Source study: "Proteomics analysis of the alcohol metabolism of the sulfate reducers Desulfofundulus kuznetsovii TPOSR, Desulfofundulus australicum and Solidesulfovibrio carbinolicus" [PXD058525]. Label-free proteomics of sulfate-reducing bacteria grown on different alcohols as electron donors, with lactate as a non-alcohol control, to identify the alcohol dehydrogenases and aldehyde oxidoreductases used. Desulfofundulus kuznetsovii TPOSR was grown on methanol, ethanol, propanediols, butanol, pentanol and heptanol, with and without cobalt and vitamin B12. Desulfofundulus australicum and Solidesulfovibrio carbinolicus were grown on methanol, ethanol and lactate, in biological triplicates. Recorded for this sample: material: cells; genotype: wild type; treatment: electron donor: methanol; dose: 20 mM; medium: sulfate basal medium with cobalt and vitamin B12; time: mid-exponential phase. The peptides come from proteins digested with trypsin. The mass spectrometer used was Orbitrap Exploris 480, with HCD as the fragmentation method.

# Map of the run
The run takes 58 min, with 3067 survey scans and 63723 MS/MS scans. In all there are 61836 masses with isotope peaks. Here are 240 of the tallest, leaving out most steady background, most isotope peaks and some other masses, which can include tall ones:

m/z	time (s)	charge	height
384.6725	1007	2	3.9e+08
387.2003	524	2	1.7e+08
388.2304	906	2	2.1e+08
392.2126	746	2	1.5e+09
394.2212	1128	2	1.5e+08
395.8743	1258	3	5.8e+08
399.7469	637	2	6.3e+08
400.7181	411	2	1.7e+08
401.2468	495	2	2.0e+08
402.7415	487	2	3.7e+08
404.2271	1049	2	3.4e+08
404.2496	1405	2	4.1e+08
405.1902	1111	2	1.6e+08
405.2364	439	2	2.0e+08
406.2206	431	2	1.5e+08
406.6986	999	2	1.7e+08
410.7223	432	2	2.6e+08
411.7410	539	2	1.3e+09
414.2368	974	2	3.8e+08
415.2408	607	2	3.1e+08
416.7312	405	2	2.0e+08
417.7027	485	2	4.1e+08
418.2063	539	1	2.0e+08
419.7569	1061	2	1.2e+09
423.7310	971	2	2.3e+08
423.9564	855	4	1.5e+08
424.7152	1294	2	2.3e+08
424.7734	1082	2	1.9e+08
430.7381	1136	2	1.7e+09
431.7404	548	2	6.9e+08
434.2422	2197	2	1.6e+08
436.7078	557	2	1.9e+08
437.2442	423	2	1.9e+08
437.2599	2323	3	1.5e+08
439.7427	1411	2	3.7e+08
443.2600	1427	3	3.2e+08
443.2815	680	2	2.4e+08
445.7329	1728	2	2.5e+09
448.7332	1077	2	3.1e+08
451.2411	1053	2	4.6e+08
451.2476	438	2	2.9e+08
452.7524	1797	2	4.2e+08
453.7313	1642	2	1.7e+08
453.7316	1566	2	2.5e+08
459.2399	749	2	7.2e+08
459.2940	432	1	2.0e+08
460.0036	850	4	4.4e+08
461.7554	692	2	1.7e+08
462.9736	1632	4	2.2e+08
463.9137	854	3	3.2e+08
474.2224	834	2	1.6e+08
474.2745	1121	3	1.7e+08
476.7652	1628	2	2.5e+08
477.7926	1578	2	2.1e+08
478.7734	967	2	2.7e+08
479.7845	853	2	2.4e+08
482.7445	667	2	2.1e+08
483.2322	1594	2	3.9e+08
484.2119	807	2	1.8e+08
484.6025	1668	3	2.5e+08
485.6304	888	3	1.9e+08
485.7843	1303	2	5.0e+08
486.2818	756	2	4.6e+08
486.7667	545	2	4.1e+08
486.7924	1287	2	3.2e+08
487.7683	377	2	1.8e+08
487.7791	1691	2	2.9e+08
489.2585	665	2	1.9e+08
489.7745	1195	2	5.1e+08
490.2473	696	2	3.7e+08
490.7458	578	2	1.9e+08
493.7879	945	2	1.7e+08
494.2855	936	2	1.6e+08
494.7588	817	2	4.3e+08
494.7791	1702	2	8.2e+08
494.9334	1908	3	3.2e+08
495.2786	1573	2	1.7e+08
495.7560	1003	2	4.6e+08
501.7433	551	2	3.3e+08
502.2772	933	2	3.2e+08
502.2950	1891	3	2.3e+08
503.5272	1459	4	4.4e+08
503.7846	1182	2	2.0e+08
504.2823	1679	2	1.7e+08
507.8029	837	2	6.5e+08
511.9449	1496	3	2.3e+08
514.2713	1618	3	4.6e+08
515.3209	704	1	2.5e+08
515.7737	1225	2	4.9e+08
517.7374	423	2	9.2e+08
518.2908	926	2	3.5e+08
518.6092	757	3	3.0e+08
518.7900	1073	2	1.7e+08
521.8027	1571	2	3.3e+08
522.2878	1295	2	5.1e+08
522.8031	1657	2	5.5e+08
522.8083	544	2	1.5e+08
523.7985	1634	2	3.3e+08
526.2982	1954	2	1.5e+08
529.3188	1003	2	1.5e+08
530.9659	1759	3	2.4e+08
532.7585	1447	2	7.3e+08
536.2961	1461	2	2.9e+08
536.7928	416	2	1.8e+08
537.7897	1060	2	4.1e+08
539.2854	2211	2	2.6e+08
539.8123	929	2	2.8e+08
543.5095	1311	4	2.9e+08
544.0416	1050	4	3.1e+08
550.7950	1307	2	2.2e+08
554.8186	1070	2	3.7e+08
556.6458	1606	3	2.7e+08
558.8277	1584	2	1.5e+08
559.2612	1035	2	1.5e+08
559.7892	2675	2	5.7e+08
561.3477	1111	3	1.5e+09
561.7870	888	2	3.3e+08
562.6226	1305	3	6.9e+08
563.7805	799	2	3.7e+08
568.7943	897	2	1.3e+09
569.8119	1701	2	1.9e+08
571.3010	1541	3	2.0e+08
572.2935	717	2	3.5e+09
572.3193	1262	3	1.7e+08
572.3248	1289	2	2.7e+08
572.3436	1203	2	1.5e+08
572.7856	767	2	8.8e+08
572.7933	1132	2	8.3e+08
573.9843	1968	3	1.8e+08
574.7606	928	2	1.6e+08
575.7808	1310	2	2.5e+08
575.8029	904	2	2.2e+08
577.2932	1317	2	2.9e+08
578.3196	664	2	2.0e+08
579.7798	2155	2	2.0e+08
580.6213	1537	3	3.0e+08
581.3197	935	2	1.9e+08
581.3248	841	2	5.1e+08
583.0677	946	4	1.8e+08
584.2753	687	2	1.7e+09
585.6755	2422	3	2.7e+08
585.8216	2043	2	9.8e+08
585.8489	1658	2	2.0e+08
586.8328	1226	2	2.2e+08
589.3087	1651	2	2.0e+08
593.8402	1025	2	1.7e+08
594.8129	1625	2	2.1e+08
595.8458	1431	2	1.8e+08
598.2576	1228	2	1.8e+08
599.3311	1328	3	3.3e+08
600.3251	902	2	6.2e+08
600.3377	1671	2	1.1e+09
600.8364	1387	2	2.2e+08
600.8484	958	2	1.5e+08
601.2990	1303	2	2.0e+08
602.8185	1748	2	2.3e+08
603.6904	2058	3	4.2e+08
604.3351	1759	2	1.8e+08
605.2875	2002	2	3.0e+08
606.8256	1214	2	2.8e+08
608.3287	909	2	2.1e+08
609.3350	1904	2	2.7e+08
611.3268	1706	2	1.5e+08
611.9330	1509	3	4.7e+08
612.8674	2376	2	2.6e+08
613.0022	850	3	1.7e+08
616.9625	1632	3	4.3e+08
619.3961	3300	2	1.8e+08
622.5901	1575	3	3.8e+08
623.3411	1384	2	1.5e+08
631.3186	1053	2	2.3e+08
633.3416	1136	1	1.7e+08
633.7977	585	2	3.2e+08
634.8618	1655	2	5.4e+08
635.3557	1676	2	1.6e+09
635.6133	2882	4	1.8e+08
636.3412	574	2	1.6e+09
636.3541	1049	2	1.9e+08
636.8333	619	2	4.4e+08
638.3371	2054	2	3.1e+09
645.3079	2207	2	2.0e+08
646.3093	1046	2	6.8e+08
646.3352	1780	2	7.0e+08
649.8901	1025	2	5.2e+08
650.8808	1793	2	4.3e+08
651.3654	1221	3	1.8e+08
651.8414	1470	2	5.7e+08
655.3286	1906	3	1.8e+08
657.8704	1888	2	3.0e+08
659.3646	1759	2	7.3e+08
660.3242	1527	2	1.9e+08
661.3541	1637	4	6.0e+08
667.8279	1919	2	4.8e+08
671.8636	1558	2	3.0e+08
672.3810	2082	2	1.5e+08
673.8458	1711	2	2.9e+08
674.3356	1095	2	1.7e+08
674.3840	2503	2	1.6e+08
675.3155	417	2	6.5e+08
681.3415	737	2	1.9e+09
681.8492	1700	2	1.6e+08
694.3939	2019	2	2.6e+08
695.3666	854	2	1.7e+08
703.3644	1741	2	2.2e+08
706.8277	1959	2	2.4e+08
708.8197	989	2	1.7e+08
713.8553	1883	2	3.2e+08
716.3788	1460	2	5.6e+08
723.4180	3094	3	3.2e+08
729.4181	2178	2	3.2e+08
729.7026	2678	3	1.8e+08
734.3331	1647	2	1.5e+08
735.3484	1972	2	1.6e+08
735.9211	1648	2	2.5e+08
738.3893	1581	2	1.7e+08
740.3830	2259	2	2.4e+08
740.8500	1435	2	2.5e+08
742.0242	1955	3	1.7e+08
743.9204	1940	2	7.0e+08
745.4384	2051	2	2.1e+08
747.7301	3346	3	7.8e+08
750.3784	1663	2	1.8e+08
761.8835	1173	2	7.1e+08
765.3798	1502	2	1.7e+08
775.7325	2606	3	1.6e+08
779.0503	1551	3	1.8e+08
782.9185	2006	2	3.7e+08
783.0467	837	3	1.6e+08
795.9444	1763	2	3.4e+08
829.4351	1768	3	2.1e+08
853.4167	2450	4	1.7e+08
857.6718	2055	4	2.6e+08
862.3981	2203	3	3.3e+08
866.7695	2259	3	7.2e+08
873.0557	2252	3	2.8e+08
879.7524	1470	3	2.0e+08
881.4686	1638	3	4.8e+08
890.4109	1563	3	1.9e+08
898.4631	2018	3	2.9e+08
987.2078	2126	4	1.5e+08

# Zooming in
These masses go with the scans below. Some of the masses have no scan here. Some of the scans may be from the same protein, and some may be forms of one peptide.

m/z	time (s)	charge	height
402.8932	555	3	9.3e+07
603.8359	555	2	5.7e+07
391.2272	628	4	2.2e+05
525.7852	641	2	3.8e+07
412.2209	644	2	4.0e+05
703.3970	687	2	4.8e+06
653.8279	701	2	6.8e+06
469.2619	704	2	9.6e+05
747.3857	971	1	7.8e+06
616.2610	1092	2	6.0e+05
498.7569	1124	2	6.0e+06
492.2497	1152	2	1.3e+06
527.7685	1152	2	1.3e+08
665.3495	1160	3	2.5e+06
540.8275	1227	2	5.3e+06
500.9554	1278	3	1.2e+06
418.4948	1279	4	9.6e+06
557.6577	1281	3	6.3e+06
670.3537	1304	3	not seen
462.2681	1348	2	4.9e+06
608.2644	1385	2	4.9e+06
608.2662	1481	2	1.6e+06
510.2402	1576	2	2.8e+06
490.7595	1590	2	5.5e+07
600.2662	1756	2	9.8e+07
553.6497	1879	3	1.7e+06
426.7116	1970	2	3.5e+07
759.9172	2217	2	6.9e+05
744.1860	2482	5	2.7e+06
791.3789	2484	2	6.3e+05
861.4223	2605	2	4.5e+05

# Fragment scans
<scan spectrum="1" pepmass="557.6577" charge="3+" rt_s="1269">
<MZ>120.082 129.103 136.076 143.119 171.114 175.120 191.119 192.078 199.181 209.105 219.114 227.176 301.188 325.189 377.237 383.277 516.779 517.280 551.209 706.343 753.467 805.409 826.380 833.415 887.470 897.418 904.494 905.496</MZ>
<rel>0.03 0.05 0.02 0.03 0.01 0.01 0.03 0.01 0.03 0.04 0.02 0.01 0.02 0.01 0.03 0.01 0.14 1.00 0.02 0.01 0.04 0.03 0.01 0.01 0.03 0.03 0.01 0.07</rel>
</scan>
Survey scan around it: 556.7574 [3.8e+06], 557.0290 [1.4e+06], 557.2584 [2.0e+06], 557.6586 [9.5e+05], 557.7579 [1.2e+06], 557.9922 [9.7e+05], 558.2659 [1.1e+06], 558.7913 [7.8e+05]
Peptide call: AVYEKDVLPNLKPGK
Posterior probability: 0.90
Annotation: y3 301.19; y7 753.47; y7++ 377.24; b2 171.11; b6 706.34; b7 805.41; y1-H2O 129.10; a2 143.12; imm(Y) 136.08

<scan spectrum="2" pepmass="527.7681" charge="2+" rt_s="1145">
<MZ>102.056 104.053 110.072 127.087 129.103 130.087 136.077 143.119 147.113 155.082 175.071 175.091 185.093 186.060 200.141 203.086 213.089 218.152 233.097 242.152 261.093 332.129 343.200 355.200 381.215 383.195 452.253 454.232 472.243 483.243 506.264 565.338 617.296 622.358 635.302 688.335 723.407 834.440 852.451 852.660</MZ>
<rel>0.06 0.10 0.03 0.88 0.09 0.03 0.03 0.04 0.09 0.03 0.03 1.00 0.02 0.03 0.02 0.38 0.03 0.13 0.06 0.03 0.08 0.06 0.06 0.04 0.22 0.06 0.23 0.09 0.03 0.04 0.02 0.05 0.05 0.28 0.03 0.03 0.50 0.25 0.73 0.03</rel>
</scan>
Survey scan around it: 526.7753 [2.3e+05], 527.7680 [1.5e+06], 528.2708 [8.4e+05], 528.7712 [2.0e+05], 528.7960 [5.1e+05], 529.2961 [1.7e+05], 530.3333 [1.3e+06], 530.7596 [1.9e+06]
Peptide call: AMETGLAYAK
Posterior probability: 0.99
Annotation: y1 147.11; y2 218.15; y3 381.22; y4 452.25; y5 565.34; y6 622.36; y7 723.41; y8 852.45; b2 203.09; b3 332.13; y1-H2O 129.10; y1-NH3 130.09; y2-H2O 200.14; y8-H2O 834.44; y9-H2O++ 483.24; a2 175.09; int ME-CO 233.10; int GLA 242.15; int ME 261.09; int TGLA 343.20; imm(E) 102.06; imm(M) 104.05; imm(Y) 136.08

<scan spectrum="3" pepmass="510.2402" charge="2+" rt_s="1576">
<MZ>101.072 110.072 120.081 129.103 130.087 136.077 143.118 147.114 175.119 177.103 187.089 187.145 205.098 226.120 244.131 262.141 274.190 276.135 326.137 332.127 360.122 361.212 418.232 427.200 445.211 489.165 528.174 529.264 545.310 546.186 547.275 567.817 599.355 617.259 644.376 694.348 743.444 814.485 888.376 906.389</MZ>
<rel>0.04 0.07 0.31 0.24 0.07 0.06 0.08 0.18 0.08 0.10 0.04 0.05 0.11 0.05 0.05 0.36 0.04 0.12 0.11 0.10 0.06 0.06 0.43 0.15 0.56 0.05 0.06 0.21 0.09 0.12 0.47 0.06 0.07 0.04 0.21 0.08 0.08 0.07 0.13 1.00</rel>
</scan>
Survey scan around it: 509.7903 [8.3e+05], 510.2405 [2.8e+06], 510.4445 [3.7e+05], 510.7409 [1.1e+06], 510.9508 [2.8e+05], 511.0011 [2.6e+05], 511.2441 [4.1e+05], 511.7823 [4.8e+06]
Peptide call: no confident match

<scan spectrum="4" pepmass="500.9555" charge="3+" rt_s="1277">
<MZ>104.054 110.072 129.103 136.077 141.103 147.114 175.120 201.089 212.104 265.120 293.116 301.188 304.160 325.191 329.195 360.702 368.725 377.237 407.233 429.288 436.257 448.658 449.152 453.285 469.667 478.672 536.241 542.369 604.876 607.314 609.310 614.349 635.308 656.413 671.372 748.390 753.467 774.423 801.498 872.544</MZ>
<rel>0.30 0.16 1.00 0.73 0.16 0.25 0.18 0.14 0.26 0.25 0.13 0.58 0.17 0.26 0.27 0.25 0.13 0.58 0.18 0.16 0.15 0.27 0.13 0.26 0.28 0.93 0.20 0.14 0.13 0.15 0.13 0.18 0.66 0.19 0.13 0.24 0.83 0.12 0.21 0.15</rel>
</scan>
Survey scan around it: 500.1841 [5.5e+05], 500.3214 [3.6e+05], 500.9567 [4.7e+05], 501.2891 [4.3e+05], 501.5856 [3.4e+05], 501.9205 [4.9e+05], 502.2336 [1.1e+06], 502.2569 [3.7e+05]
Against scan 1, this peptide measures about 170.11 Da lighter. Recurring here: scan 1's y3, y7 and y7++. Shifted by that mass: scan 1's b6 to 536.24 (b4 here), b7 to 635.31 (b5 here).
Peptide call: YEKDVLPNLKPGK
Posterior probability: 0.99
Annotation: y1 147.11; y3 301.19; y4 429.29; y5 542.37; y6 656.41; y7 753.47; y7++ 377.24; y11++ 604.88; b2 293.12; b4 536.24; b5 635.31; b6 748.39; y1-H2O 129.10; y7-NH3++ 368.73; a2 265.12; a5 607.31; int PN 212.10; int LPN 325.19; int PNLK 453.29; imm(Y) 136.08

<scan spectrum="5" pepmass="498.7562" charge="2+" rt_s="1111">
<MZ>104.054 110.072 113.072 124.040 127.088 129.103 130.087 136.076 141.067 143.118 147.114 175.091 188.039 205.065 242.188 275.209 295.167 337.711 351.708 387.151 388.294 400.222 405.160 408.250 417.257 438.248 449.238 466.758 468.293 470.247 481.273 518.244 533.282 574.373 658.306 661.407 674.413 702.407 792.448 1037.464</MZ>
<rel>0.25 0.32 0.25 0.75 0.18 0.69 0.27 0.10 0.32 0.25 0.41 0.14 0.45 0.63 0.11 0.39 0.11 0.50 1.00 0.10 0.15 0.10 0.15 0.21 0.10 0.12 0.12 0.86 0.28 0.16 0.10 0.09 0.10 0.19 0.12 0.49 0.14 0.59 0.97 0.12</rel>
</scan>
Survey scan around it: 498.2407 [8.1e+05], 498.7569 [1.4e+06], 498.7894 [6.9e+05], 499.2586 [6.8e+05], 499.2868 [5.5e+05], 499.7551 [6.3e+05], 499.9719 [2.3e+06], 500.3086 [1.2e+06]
Peptide call: GM[Oxidation]MSWLKK
Posterior probability: 0.99
Annotation: y1 147.11; y2 275.21; y3 388.29; y4 574.37; y5 661.41; y6 792.45; y7++ 470.25; b2 205.07; y1-H2O 129.10; y1-NH3 130.09; y7-CH4SO++ 438.25; b2-CH4SO 141.07; b6-CH4SO 658.31; p-CH4SO++ 466.76; int MSW-H2O 387.15; int MSW 405.16; int MSWL 518.24; imm(M) 104.05

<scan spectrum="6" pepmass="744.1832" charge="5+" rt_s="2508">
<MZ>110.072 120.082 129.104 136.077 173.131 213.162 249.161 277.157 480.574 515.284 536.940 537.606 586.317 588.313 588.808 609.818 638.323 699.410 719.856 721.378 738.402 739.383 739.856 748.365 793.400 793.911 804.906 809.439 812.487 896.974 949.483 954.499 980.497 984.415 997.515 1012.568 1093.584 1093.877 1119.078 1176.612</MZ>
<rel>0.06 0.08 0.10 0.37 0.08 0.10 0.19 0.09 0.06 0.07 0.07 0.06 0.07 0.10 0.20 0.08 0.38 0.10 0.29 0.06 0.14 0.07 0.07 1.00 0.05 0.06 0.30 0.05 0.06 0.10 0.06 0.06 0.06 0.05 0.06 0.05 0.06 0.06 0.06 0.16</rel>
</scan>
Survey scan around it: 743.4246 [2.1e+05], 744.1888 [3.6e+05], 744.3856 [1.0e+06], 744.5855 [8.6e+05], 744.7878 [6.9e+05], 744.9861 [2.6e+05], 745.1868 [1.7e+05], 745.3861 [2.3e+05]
Peptide call: IYYDQDADLSLLADKTVAIIGYGSQGHAHAQNLR
Posterior probability: 0.90
Annotation: y6 738.40; y7 809.44; y11++ 609.82; y12++ 638.32; y13++ 719.86; y14++ 748.37; y15++ 804.91; y15+++ 536.94; y17++ 896.97; b2 277.16; b8 984.42; y6-NH3 721.38; y14-NH3++ 739.86; a2 249.16; imm(H) 110.07; imm(Y) 136.08

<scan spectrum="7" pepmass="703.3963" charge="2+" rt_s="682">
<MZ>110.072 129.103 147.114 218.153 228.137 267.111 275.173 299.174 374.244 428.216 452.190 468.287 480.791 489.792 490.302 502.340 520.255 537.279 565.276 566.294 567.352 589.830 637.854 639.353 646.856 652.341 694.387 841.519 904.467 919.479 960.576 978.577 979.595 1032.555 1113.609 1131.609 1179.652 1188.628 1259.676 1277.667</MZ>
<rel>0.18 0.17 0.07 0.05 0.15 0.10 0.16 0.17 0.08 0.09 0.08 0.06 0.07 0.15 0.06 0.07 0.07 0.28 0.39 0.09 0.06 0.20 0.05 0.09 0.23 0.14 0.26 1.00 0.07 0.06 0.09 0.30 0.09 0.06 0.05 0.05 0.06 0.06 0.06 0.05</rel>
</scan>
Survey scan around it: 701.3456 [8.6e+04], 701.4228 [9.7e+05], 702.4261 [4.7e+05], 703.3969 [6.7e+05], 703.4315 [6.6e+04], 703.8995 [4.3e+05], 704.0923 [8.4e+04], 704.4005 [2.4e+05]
Peptide call: INAEHPIEKVGAK
Posterior probability: 0.99
Annotation: y1 147.11; y2 218.15; y3 275.17; y4 374.24; y5 502.34; y8 841.52; y9 978.58; y9++ 489.79; y11++ 589.83; y12++ 646.86; b2 228.14; b3 299.17; b4 428.22; b5 565.28; b8 904.47; b9 1032.56; b10 1131.61; b11 1188.63; b12 1259.68; y1-H2O 129.10; y9-H2O 960.58; y9-H2O++ 480.79; y12-H2O++ 637.85; b10-H2O 1113.61; a5 537.28; p-H2O++ 694.39; int EH 267.11; int NAEH 452.19; int PIEK 468.29; int PIEKV 567.35; imm(H) 110.07

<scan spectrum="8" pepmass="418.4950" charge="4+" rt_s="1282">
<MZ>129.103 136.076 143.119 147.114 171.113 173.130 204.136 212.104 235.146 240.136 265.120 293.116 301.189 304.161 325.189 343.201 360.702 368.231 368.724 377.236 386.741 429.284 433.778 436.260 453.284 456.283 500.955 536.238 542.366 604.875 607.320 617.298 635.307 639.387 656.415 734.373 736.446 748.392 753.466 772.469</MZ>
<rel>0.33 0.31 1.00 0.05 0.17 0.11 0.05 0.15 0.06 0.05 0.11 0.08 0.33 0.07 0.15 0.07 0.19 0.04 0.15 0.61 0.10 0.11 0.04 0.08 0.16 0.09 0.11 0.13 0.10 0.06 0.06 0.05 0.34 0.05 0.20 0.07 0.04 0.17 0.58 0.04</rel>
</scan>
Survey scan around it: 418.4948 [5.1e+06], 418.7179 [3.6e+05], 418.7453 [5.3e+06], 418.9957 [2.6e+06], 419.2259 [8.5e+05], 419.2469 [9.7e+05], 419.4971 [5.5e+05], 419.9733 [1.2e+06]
Same neutral mass as scan 1, at another charge and at about the same time. The peaks in common include scan 1's b2, y3, y7 and y7++.
Peptide call: AVYEKDVLPNLKPGK
Posterior probability: 0.99
Annotation: y1 147.11; y2 204.14; y3 301.19; y4 429.28; y5 542.37; y6 656.42; y7 753.47; y7++ 377.24; y8++ 433.78; y11++ 604.88; y13+++ 500.96; b2 171.11; y1-H2O 129.10; y6-NH3 639.39; y7-NH3 736.45; y7-NH3++ 368.72; a2 143.12; int PN 212.10; int YE-CO 265.12; int YE 293.12; int LPN 325.19; int KDV 343.20; int PNLK 453.28; int KDVL 456.28; int YEKD 536.24; imm(Y) 136.08

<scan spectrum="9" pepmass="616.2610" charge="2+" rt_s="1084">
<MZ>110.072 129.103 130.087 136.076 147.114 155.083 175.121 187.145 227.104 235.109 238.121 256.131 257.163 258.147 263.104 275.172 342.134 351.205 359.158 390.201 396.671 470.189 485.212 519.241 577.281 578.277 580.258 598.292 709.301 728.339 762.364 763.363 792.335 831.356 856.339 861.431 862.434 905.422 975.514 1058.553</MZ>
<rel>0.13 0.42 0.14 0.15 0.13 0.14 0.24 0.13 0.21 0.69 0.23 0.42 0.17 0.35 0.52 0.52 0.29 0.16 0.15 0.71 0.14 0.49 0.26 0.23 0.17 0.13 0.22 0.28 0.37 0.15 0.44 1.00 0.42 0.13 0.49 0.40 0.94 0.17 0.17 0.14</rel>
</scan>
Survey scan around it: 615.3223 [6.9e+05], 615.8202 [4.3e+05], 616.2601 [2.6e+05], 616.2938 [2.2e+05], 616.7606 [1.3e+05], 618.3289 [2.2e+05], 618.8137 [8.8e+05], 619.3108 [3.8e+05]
Peptide call: DFIM[Oxidation]ENM[Oxidation]SGR
Posterior probability: 0.99
Annotation: y1 175.12; y5 580.26; y6 709.30; y7 856.34; y8++ 485.21; b2 263.10; y7-CH4SO 792.34; y8-CH4SO 905.42; a2 235.11
Likely interfering peptide: GPTIVGQSPSMR [z=2] - b2 155.08; b3 256.13; y5 577.28; y7 762.36; y8 861.43

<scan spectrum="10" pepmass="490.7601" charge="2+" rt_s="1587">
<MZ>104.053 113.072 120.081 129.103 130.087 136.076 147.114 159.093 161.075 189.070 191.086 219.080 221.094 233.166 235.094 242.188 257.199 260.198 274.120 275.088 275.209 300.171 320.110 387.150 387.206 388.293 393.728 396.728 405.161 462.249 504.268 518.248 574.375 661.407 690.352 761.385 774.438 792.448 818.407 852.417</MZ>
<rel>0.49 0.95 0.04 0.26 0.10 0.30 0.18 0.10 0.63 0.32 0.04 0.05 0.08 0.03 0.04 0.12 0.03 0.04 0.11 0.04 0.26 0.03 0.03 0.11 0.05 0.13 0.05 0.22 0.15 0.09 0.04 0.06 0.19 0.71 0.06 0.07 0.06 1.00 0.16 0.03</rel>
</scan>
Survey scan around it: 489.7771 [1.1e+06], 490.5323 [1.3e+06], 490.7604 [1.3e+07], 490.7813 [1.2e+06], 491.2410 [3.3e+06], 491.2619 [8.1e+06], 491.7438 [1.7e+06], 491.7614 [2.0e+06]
Relative to scan 5, this peptide measures about 15.99 Da lighter. Shared peaks include that scan's y1, y2, y3, y4, y5 and y6. Shifted by that mass, divided by the ion's charge: that scan's b2 to 189.07, y7++ to 462.25.
Peptide call: GMMSWLKK
Posterior probability: 0.99
Annotation: y1 147.11; y2 275.21; y3 388.29; y4 574.38; y5 661.41; y6 792.45; y6++ 396.73; y7++ 462.25; b2 189.07; b3 320.11; y1-H2O 129.10; y1-NH3 130.09; y2-H2O 257.20; y6-H2O 774.44; a2 161.08; int MS-CO 191.09; int MS 219.08; int LK 242.19; int SW 274.12; int WL 300.17; int MSW-H2O 387.15; int SWL 387.21; int MSW 405.16; int MSWL 518.25; imm(M) 104.05; imm(W) 159.09
Likely interfering peptide: YGAWEDLK [z=2] - b2 221.09; y2 260.20; y4 504.27; y5 690.35; y6 761.39; y7 818.41

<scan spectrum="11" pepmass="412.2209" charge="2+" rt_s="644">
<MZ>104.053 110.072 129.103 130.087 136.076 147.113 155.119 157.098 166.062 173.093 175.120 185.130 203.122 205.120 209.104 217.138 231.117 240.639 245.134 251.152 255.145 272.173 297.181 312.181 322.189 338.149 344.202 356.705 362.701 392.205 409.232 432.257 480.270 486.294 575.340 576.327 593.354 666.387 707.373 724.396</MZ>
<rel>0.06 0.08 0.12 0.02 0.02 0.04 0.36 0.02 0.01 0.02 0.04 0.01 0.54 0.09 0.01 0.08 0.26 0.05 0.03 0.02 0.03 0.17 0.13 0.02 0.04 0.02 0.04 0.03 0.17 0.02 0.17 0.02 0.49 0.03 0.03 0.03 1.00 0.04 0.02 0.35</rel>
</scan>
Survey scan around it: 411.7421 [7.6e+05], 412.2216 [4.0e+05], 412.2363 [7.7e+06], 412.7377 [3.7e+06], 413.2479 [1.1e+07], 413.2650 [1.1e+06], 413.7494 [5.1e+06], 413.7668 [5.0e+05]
Peptide call: AEHPIEK
Posterior probability: 0.30
Annotation: y1 147.11; y4 486.29; y5++ 312.18; b3 338.15; y1-H2O 129.10; y1-NH3 130.09; a2 173.09; imm(H) 110.07

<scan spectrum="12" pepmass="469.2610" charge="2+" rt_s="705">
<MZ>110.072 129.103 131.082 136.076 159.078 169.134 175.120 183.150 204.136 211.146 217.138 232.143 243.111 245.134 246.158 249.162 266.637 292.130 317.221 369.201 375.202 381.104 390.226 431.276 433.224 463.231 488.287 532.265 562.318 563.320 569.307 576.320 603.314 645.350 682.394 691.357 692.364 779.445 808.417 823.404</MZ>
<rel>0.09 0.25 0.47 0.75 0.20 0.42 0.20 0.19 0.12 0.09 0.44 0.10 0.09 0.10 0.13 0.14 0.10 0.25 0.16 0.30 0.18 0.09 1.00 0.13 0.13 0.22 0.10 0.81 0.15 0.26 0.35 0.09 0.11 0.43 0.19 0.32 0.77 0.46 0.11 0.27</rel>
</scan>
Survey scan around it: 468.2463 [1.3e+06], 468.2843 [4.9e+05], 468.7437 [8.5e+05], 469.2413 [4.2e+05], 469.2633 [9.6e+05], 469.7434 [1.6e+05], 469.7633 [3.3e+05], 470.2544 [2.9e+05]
Peptide call: SAPLHDIGK
Posterior probability: 0.85
Annotation: y2 204.14; y3 317.22; y5 569.31; y6 682.39; y7 779.45; y7++ 390.23; b2 159.08; y1-H2O 129.10; a2 131.08; int PLHD 463.23; int PLHDI 576.32; imm(H) 110.07

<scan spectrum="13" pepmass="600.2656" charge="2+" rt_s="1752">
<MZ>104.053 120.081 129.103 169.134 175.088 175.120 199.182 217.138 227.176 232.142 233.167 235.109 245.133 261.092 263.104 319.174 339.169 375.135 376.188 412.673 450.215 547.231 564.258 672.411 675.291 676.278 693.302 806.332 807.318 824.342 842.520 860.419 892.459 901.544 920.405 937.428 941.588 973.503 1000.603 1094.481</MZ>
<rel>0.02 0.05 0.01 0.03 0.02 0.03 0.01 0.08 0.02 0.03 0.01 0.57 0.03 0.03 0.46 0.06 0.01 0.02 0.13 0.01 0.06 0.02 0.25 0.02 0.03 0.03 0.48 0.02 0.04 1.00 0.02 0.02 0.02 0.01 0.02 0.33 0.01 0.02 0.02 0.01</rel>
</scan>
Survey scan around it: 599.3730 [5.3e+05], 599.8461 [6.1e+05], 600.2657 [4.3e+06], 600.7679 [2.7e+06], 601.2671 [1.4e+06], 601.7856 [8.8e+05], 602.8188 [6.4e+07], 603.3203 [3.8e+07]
Against scan 9, the neutral mass is about 31.99 Da lighter. Shared peaks include scan 9's b2 and y1. Moved by the same mass: scan 9's y7 to 824.34.
Peptide call: DFIMENMSGR
Posterior probability: 0.99
Annotation: y1 175.12; y2 232.14; y3 319.17; y4 450.22; y5 564.26; y6 693.30; y7 824.34; y7++ 412.67; y8 937.43; b2 263.10; b3 376.19; y5-NH3 547.23; y6-H2O 675.29; y6-NH3 676.28; y7-H2O 806.33; y7-NH3 807.32; y8-NH3 920.41; a2 235.11; int IM-CO 217.14; int IM 245.13; int ME 261.09; int MEN 375.14; imm(M) 104.05; imm(F) 120.08

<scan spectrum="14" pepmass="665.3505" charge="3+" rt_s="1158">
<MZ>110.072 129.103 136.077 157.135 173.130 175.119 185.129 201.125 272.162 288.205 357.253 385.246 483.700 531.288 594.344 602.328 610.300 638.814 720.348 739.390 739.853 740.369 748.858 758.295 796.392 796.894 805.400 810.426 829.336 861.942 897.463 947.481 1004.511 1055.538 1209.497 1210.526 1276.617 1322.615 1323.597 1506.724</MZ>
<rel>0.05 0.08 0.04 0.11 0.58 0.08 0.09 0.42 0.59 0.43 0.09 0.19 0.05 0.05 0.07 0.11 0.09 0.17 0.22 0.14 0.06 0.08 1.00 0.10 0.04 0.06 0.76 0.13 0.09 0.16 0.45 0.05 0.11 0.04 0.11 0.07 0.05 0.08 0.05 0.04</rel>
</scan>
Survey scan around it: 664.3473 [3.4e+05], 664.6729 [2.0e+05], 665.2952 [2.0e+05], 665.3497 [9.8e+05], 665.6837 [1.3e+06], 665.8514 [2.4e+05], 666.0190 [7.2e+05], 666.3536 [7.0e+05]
Peptide call: TVAIIGYGSQGHAHAQN[Deamidated]LR
Posterior probability: 0.98
Annotation: y1 175.12; y2 288.21; y4 531.29; y5 602.33; y6 739.39; y7 810.43; y8 947.48; y9 1004.51; y11++ 610.30; y12 1276.62; y12++ 638.81; y13++ 720.35; y14++ 748.86; y15++ 805.40; y16++ 861.94; y17++ 897.46; b2 201.13; b3 272.16; b4 385.25; y14-H2O++ 739.85; y15-NH3++ 796.89; a2 173.13; a4 357.25; int AI-CO 157.14; int AI 185.13; imm(H) 110.07; imm(Y) 136.08

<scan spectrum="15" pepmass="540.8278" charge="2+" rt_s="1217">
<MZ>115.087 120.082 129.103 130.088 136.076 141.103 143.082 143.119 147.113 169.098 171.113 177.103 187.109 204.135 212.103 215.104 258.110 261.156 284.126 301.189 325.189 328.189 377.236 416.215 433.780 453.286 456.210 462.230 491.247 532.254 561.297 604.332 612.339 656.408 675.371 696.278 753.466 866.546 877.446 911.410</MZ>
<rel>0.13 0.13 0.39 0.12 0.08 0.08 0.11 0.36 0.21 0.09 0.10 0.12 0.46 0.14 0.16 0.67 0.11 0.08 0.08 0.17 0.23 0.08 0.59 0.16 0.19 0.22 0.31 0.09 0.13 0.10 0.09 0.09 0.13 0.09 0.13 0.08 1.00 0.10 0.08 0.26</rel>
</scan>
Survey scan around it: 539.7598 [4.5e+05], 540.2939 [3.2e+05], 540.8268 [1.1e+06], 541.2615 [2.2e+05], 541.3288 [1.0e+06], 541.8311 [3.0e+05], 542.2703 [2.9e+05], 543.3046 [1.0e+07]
Against scan 4, the neutral mass is about 420.20 Da lighter. Shared peaks include that scan's y1, y3, y6, y7 and y7++. Moved by the same mass: scan 4's b5 to 215.10 (b2 here), b6 to 328.19 (b3 here).
Peptide call: DVLPNLKPGK
Posterior probability: 0.99
Annotation: y1 147.11; y2 204.14; y3 301.19; y6 656.41; y7 753.47; y7++ 377.24; y8 866.55; y8++ 433.78; b2 215.10; b3 328.19; y1-H2O 129.10; y1-NH3 130.09; a2 187.11; int PN 212.10; int LPN 325.19; int PNLK 453.29

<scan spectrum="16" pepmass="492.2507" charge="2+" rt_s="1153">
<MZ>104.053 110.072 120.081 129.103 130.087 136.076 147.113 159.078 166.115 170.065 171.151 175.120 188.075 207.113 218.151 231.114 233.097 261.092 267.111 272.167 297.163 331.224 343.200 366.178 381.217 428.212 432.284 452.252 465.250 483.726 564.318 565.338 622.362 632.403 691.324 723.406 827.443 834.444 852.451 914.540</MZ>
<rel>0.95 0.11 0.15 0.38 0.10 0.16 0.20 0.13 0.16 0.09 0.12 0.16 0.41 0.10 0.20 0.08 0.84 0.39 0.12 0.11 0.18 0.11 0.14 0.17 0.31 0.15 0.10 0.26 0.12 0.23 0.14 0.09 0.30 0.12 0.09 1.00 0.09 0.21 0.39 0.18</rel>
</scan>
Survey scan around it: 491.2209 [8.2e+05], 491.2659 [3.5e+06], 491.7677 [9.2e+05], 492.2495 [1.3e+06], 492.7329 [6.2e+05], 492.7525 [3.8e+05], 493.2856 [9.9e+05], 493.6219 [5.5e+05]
Against scan 2, the neutral mass is about 71.03 Da lighter. The two peak together, so the shorter may have broken off the longer in the ion source. The peaks in common include that scan's y1, y2, y3, y4, y5, y6, y7 and y8. Moved by the same mass: that scan's b3 to 261.09 (b2 here).
Peptide call: METGLAYAK
Posterior probability: 0.99
Annotation: y1 147.11; y2 218.15; y3 381.22; y4 452.25; y5 565.34; y6 622.36; y7 723.41; y8 852.45; b2 261.09; y1-H2O 129.10; y1-NH3 130.09; y8-H2O 834.44; a2 233.10; int TG 159.08; int TGLA 343.20; imm(M) 104.05; imm(Y) 136.08

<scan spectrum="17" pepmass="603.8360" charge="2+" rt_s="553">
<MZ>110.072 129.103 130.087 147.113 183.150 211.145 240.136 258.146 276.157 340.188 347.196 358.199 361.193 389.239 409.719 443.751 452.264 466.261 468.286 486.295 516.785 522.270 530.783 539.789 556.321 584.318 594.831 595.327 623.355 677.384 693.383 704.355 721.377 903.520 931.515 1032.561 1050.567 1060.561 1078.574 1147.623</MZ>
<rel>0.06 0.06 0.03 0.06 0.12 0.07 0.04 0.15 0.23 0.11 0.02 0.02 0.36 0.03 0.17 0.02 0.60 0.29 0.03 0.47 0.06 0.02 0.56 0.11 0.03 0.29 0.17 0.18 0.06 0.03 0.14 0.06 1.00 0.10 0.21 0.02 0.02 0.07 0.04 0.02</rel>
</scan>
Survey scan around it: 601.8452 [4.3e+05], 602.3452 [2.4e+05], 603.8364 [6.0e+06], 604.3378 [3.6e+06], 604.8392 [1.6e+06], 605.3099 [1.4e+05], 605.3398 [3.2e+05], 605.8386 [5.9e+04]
Peptide call: RINAEHPIEK
Posterior probability: 0.99
Annotation: y1 147.11; y2 276.16; y3 389.24; y4 486.30; y5 623.36; y9 1050.57; b5 584.32; b6 721.38; b6++ 361.19; b7++ 409.72; b8 931.52; b8++ 466.26; b9 1060.56; b9++ 530.78; y1-H2O 129.10; y1-NH3 130.09; y2-H2O 258.15; y4-H2O 468.29; y9-H2O 1032.56; y9-H2O++ 516.79; b6-NH3 704.36; b9-NH3++ 522.27; a5 556.32; a6 693.38; a8 903.52; p-H2O++ 594.83; p-NH3++ 595.33; int PI-CO 183.15; int PI 211.15; int PIE 340.19; imm(H) 110.07

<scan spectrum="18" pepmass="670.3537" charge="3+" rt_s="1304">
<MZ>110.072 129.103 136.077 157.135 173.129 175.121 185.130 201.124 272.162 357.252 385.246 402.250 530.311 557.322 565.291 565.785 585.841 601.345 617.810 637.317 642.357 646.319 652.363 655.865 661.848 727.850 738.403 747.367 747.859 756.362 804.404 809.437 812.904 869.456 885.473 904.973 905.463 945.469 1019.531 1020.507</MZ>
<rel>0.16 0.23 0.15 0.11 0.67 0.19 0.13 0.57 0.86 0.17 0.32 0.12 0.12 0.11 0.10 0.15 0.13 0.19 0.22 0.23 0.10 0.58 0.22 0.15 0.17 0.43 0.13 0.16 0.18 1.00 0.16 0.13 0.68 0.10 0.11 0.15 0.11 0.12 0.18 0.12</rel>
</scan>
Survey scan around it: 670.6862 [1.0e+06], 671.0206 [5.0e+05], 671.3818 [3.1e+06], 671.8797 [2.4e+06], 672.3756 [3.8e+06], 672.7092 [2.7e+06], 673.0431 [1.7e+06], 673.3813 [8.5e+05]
Relative to scan 14, the neutral mass is about 15.01 Da heavier. Recurring here: that scan's b2, b3, b4 and y1. Moved by the same mass, divided by the ion's charge: scan 14's y9 to 1019.53, y11++ to 617.81, y12++ to 646.32, y13++ to 727.85, y14++ to 756.36.
Peptide call: TVAIIGYGSQGH[Oxidation]AHAQNLR
Posterior probability: 0.75
Annotation: y1 175.12; y3 402.25; y4 530.31; y5 601.35; y6 738.40; y7 809.44; y9 1019.53; y11++ 617.81; y12++ 646.32; y13++ 727.85; y14++ 756.36; y15++ 812.90; y16++ 869.46; y17++ 904.97; b2 201.12; b3 272.16; b4 385.25; b16++ 804.40; y8-NH3 945.47; y10-NH3++ 565.79; y12-H2O++ 637.32; y14-H2O++ 747.37; y14-NH3++ 747.86; a2 173.13; a4 357.25; int AI-CO 157.14; int AI 185.13; imm(H) 110.07; imm(Y) 136.08

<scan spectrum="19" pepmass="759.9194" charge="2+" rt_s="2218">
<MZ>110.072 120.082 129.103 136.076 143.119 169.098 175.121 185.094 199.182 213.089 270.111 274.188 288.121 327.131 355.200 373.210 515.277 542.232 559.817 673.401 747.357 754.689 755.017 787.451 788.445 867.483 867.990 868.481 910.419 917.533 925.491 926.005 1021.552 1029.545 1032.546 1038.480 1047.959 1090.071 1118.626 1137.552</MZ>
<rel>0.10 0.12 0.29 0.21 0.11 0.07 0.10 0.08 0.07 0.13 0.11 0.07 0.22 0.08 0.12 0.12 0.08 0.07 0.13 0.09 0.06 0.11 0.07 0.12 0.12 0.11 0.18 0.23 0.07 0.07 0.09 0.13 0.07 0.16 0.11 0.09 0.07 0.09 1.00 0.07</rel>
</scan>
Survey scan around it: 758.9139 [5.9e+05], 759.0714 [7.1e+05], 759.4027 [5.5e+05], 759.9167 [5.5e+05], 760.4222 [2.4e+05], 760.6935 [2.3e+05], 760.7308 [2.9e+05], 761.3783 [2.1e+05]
Peptide call: ETGIPAYEIVSLAR
Posterior probability: 0.90
Annotation: y1 175.12; y10 1118.63; y10++ 559.82; b3 288.12; b2-H2O 213.09; b3-H2O 270.11; imm(Y) 136.08

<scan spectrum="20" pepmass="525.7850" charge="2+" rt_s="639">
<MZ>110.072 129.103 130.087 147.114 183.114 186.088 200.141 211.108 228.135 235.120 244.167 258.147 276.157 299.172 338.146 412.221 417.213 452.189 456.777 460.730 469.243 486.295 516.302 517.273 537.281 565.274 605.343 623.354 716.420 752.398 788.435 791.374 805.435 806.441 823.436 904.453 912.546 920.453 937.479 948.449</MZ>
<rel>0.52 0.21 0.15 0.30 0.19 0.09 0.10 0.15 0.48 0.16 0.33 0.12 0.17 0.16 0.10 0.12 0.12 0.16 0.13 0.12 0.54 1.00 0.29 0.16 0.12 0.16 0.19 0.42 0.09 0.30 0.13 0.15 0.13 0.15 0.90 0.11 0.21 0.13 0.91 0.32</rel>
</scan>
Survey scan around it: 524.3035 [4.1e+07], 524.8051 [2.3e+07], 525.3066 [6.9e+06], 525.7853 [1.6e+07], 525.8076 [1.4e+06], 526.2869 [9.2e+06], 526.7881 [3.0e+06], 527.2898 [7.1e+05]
Against scan 17, the neutral mass is about 156.10 Da lighter. Shared peaks include that scan's y1, y2, y4 and y5. Moved by the same mass: that scan's b6 to 565.27 (b5 here), b9 to 904.45 (b8 here).
Peptide call: INAEHPIEK
Posterior probability: 0.99
Annotation: y1 147.11; y2 276.16; y4 486.30; y5 623.35; y6 752.40; y7 823.44; y7++ 412.22; y8 937.48; y8++ 469.24; b2 228.14; b3 299.17; b5 565.27; b8 904.45; y1-H2O 129.10; y1-NH3 130.09; y2-H2O 258.15; y5-H2O 605.34; y8-NH3 920.45; y8-NH3++ 460.73; b2-NH3 211.11; a2 200.14; a5 537.28; p-NH3++ 517.27; int NA 186.09; int HP 235.12; int AEH 338.15; int NAEH 452.19; imm(H) 110.07

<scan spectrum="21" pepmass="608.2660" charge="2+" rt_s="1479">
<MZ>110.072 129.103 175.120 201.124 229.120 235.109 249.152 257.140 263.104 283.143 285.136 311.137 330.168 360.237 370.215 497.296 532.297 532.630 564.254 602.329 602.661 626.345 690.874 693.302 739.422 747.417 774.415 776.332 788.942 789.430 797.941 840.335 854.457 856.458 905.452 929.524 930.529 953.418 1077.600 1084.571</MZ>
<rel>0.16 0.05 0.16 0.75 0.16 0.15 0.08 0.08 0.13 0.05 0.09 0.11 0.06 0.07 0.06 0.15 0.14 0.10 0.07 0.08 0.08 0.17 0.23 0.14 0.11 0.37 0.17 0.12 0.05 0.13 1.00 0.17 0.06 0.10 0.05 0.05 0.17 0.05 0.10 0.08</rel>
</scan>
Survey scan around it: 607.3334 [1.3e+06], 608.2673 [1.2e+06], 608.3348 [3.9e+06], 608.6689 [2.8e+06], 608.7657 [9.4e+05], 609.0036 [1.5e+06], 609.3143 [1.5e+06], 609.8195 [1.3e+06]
Relative to scan 9, this peptide measures about 15.99 Da lighter. Shared peaks include that scan's b2 and y1. Moved by the same mass: scan 9's y6 to 693.30, y7 to 840.34.
Peptide call: DFIM[Oxidation]ENMSGR
Posterior probability: 0.90
Annotation: y1 175.12; y5 564.25; y6 693.30; y7 840.34; y8 953.42; b2 263.10; y7-CH4SO 776.33; a2 235.11
Likely interfering peptide: DLTIERLQDIEHGKR [z=3] - b2 229.12; b3 330.17; y3 360.24; y4 497.30; y6 739.42; b9 1084.57

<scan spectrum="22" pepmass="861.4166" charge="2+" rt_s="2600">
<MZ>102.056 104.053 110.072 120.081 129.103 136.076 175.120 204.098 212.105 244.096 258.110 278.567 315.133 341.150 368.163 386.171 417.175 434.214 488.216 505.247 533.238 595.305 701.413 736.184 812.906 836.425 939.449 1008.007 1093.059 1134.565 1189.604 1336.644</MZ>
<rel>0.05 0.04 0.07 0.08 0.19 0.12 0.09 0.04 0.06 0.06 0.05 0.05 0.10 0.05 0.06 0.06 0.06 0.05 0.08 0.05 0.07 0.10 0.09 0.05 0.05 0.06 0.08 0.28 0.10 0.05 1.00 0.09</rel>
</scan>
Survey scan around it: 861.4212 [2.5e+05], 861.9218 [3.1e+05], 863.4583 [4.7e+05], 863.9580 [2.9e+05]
Peptide call: AGGEAFPEFDAVAVWR
Posterior probability: 0.80
Annotation: y1 175.12; y6 701.41; y10 1189.60; y10++ 595.31; b4 315.13; b5 386.17; b6 533.24; b5-H2O 368.16; a6 505.25; int GGE 244.10; int GEA 258.11; imm(E) 102.06; imm(F) 120.08

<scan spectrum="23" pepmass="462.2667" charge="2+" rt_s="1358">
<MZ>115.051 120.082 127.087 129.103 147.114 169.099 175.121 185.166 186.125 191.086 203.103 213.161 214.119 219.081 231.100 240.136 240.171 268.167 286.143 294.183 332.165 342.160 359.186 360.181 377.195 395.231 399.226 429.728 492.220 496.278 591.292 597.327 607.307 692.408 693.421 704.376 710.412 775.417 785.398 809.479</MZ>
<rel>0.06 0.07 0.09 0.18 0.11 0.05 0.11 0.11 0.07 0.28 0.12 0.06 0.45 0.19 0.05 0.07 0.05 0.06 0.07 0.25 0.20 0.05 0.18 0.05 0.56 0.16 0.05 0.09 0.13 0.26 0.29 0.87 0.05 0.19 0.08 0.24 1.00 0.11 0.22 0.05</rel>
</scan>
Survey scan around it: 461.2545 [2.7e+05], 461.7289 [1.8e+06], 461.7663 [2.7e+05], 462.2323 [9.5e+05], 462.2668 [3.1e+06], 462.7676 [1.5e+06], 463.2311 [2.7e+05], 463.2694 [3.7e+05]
Peptide call: GGVLTTTFK
Posterior probability: 0.99
Annotation: y1 147.11; y2 294.18; y3 395.23; y4 496.28; y5 597.33; y6 710.41; y7 809.48; b2 115.05; b3 214.12; y1-H2O 129.10; y6-H2O 692.41; a3 186.13; int VL-CO 185.17; int TT 203.10; int VL 213.16; imm(F) 120.08

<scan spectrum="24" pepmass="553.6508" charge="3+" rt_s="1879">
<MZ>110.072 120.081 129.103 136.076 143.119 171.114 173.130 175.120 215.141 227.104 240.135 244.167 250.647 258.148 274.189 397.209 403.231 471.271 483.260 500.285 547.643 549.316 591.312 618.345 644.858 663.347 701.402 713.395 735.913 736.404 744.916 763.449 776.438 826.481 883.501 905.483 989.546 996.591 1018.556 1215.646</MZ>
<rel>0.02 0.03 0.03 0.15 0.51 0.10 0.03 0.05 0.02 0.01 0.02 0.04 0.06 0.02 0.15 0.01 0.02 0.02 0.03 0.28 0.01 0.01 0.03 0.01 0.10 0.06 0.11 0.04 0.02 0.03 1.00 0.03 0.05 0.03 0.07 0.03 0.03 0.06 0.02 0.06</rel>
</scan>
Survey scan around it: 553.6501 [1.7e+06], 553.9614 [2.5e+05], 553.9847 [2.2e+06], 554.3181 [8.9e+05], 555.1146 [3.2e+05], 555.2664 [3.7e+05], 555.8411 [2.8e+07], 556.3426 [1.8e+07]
Peptide call: GISLNRLELYPEVR
Posterior probability: 0.99
Annotation: y1 175.12; y2 274.19; y3 403.23; y4 500.29; y4++ 250.65; y5 663.35; y6 776.44; y7 905.48; y8 1018.56; y10++ 644.86; y11++ 701.40; y12++ 744.92; b2 171.11; b3 258.15; b8 883.50; b9 996.59; y4-NH3 483.26; y12-H2O++ 735.91; y12-NH3++ 736.40; b3-H2O 240.14; a2 143.12; p-H2O+++ 547.64; int PE 227.10; int SLNR 471.27; imm(Y) 136.08

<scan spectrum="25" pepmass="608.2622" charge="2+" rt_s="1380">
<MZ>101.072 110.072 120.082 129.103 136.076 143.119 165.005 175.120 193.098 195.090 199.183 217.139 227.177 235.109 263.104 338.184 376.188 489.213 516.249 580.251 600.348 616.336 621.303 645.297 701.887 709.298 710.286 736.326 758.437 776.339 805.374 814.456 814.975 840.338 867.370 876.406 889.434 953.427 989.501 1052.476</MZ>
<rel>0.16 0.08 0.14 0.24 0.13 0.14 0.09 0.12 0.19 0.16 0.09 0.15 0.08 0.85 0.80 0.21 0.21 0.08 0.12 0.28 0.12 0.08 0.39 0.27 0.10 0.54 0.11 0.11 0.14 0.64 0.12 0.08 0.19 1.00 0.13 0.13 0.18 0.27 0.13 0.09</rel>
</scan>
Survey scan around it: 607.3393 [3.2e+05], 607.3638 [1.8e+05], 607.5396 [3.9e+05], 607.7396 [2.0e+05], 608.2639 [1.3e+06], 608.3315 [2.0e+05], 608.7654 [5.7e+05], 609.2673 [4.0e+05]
Same precursor as scan 21, but 2 min earlier. A modification may sit on another residue here, which would move the fragments between the two sites. Recurring here: scan 21's b2, y1, y7 and y8.
Peptide call: DFIMENM[Oxidation]SGR
Posterior probability: 0.99
Annotation: y1 175.12; y5 580.25; y6 709.30; y7 840.34; y8 953.43; b2 263.10; b3 376.19; y6-CH4SO 645.30; y7-CH4SO 776.34; a2 235.11; imm(F) 120.08

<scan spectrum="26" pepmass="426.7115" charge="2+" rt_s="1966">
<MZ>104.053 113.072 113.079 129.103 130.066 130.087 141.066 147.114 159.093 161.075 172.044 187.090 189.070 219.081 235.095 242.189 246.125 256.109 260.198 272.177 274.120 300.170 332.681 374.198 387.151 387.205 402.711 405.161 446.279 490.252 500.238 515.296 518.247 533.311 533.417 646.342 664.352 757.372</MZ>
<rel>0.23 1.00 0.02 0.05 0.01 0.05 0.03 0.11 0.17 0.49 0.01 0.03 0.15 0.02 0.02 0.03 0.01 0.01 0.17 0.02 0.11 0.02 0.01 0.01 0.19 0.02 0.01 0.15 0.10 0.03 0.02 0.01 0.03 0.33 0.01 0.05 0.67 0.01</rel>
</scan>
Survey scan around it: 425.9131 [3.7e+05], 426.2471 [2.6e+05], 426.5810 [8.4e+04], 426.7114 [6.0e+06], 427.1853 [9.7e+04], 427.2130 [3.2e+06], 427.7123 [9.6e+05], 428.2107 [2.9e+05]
Against scan 10, the neutral mass is about 128.10 Da lighter. The peaks in common include that scan's b2 and y1. Moved by the same mass, divided by the ion's charge: scan 10's y3 to 260.20 (y2 here), y4 to 446.28 (y3 here), y5 to 533.31 (y4 here), y6 to 664.35 (y5 here), y6++ to 332.68 (y5++ here).
Peptide call: GMMSWLK
Posterior probability: 0.99
Annotation: y1 147.11; y2 260.20; y3 446.28; y4 533.31; y5 664.35; y5++ 332.68; b2 189.07; y1-H2O 129.10; y1-NH3 130.09; y2-H2O 242.19; y4-H2O 515.30; y5-H2O 646.34; a2 161.08; int MS 219.08; int SW-CO 246.13; int SW-H2O 256.11; int WL-CO 272.18; int SW 274.12; int WL 300.17; int MSW-H2O 387.15; int SWL 387.21; int MSW 405.16; int MSWL 518.25; imm(M) 104.05; imm(W) 159.09

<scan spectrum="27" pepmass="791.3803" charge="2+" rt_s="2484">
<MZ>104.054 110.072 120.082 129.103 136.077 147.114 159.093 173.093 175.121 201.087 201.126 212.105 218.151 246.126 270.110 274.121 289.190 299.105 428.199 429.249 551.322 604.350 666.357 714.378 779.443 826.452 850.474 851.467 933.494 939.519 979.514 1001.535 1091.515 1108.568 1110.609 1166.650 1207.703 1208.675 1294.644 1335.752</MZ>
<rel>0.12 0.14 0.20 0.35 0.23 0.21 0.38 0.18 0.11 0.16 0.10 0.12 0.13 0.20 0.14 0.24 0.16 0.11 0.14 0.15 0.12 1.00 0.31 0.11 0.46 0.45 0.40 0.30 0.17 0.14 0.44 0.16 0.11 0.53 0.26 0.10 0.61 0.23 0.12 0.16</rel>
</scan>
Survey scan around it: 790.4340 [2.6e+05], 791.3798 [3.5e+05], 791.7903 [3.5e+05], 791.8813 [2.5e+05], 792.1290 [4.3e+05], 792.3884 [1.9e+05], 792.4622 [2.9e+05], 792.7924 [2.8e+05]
Peptide call: EASWEEALDYVAAK
Posterior probability: 0.99
Annotation: y1 147.11; y2 218.15; y3 289.19; y5 551.32; y6 666.36; y7 779.44; y8 850.47; y9 979.51; y10 1108.57; y11 1294.64; b2 201.09; y1-H2O 129.10; y2-NH3 201.13; y10-NH3 1091.52; b3-H2O 270.11; a2 173.09; int SW-CO 246.13; int SW 274.12; imm(Y) 136.08; imm(W) 159.09
Likely interfering peptide: GEKMPVALIVGAPPMLQVIGPQK [z=3] - y4 429.25; b8 826.45; y11 1207.70; y13 1335.75

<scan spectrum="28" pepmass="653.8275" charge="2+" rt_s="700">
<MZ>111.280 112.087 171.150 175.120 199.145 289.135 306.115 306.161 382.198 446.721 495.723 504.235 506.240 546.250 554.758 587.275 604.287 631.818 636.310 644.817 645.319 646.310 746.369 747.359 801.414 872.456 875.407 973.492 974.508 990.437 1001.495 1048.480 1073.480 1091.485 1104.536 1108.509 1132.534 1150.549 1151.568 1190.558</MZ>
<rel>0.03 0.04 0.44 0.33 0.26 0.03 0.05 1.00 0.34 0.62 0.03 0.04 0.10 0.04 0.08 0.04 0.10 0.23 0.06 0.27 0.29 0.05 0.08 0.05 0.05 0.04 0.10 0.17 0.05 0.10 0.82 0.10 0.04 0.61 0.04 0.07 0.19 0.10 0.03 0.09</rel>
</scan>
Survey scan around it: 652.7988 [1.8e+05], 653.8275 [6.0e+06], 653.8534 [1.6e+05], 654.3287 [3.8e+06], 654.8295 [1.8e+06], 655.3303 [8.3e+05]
Peptide call: VVTDETRAEMR
Posterior probability: 0.99
Annotation: y1 175.12; y2 306.16; y4 506.24; y6++ 382.20; y7++ 446.72; y8++ 504.24; y9 1108.51; y9++ 554.76; y10++ 604.29; b2 199.15; b7 801.41; b8 872.46; b9 1001.50; b10 1132.53; y2-NH3 289.14; y6-NH3 746.37; y7-NH3 875.41; y8-NH3 990.44; y8-NH3++ 495.72; y9-NH3 1091.49; y9-NH3++ 546.25; y10-NH3 1190.56; a2 171.15; a10 1104.54; p-H2O++ 644.82; imm(R-NH3) 112.09; p-H2O++ isotope 645.32

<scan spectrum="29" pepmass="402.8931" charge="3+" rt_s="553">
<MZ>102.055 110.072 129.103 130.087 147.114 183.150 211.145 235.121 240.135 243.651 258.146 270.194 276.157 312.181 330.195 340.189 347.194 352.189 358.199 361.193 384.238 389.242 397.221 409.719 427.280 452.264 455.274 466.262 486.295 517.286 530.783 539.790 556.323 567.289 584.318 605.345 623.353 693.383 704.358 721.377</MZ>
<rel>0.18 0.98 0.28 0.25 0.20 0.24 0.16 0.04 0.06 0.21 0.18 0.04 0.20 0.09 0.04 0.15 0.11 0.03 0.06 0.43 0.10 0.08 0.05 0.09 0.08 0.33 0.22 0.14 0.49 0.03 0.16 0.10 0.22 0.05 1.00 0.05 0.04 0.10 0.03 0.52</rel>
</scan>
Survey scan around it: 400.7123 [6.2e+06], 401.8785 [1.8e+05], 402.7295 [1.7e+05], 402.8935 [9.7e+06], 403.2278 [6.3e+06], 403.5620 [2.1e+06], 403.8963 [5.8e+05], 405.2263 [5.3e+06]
The same neutral mass as scan 17, at another charge and at about the same time. Recurring here: that scan's b7++, b8++, b9++, y1, y2, y3, y4 and y5.
Peptide call: RINAEHPIEK
Posterior probability: 0.99
Annotation: y1 147.11; y2 276.16; y3 389.24; y4 486.30; y4++ 243.65; y5 623.35; y5++ 312.18; b2 270.19; b3 384.24; b4 455.27; b5 584.32; b6 721.38; b6++ 361.19; b7++ 409.72; b8++ 466.26; b9++ 530.78; y1-H2O 129.10; y1-NH3 130.09; y2-H2O 258.15; y5-H2O 605.35; b5-NH3 567.29; b6-NH3 704.36; b6-H2O++ 352.19; a4 427.28; a5 556.32; a6 693.38; p-NH3+++ 397.22; int PI-CO 183.15; int PI 211.15; int HP 235.12; int PIE 340.19; imm(E) 102.06; imm(H) 110.07

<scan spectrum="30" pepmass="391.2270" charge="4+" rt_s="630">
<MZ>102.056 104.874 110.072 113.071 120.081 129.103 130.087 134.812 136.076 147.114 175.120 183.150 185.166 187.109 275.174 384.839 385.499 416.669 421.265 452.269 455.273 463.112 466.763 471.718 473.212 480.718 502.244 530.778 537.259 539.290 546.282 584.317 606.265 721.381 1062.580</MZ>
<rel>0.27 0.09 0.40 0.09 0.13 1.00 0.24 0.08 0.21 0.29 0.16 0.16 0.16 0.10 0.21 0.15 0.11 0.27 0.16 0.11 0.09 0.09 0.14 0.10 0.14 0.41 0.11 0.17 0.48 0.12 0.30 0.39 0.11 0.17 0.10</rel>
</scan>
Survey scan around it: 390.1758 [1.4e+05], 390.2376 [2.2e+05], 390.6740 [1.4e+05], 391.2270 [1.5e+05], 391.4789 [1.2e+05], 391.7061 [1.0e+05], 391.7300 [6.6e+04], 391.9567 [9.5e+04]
Against scan 7, this peptide measures about 156.10 Da heavier. Recurring here: that scan's y1 and y3. Shifted by that mass: that scan's b3 to 455.27 (b4 here), b4 to 584.32 (b5 here), b5 to 721.38 (b6 here).
Peptide call: RINAEHPIEKVGAK
Posterior probability: 0.90
Annotation: y1 147.11; y3 275.17; y8++ 421.27; b4 455.27; b5 584.32; b6 721.38; y1-H2O 129.10; y1-NH3 130.09; imm(E) 102.06; imm(H) 110.07

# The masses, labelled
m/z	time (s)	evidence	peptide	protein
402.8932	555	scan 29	RINAEHPIEK	ilvC
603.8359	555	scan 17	RINAEHPIEK	ilvC
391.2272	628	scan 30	RINAEHPIEKVGAK	ilvC
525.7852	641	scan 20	INAEHPIEK	ilvC
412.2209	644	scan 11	AEHPIEK (only a guess)	ilvC, if the peptide is right
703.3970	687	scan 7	INAEHPIEKVGAK	ilvC
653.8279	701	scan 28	VVTDETRAEMR	ilvC
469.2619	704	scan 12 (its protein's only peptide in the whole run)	SAPLHDIGK	Two-component system response regulator (A0A4P6HK57) (rests on one peptide)
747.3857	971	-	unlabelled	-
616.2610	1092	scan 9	DFIM[Oxidation]ENM[Oxidation]SGR	ilvC
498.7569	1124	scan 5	GM[Oxidation]MSWLKK	ilvC
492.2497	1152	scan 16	METGLAYAK	ilvC
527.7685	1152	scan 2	AMETGLAYAK	ilvC
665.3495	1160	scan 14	TVAIIGYGSQGHAHAQN[Deamidated]LR	ilvC
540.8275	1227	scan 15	DVLPNLKPGK	ilvC
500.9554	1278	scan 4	YEKDVLPNLKPGK	ilvC
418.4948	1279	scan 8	AVYEKDVLPNLKPGK	ilvC
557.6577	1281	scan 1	AVYEKDVLPNLKPGK	ilvC
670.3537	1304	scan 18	TVAIIGYGSQGH[Oxidation]AHAQNLR (uncertain)	ilvC, if the peptide is right
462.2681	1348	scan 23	GGVLTTTFK	ilvC
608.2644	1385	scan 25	DFIMENM[Oxidation]SGR	ilvC
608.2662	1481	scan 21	DFIM[Oxidation]ENMSGR	ilvC
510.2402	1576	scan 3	unlabelled	-
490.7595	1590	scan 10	GMMSWLKK	ilvC
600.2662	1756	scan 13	DFIMENMSGR	ilvC
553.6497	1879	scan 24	GISLNRLELYPEVR	Haloacid dehalogenase (A0A4P6HQC1)
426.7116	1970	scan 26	GMMSWLK	ilvC
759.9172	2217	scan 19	ETGIPAYEIVSLAR	Thiosulfate reductase / polysulfide reductase chain A (A0A1M4TA71)
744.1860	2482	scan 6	IYYDQDADLSLLADKTVAIIGYGSQGHAHAQNLR	ilvC
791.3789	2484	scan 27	EASWEEALDYVAAK	Thiosulfate reductase / polysulfide reductase chain A (A0A1M4TA71)
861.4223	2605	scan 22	AGGEAFPEFDAVAVWR (uncertain)	Haloacid dehalogenase (A0A4P6HQC1), if the peptide is right

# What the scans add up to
- Scans 1, 2, 4, 5, 6, 7, 8, 9, 10, 13, 14, 15, 16, 17, 20, 21, 23, 25, 26, 28, 29 and 30: 16 peptides of Ketol-acid reductoisomerase (NADP(+)) (ilvC, A0A4P6I1G9, Solidesulfovibrio carbinolicus). These scans cover residues 3-36, 87-101, 160-169, 176-184, 265-275, 289-298, 306-319 and 322-329 of its 329 residues. Scans 11 and 18 may belong here too.
- Scans 19 and 27: 2 peptides of Thiosulfate reductase / polysulfide reductase chain A (SAMN02745218_00262, A0A1M4TA71, Desulfofundulus australicus). These scans cover residues 76-89 and 264-277 of its 694 residues.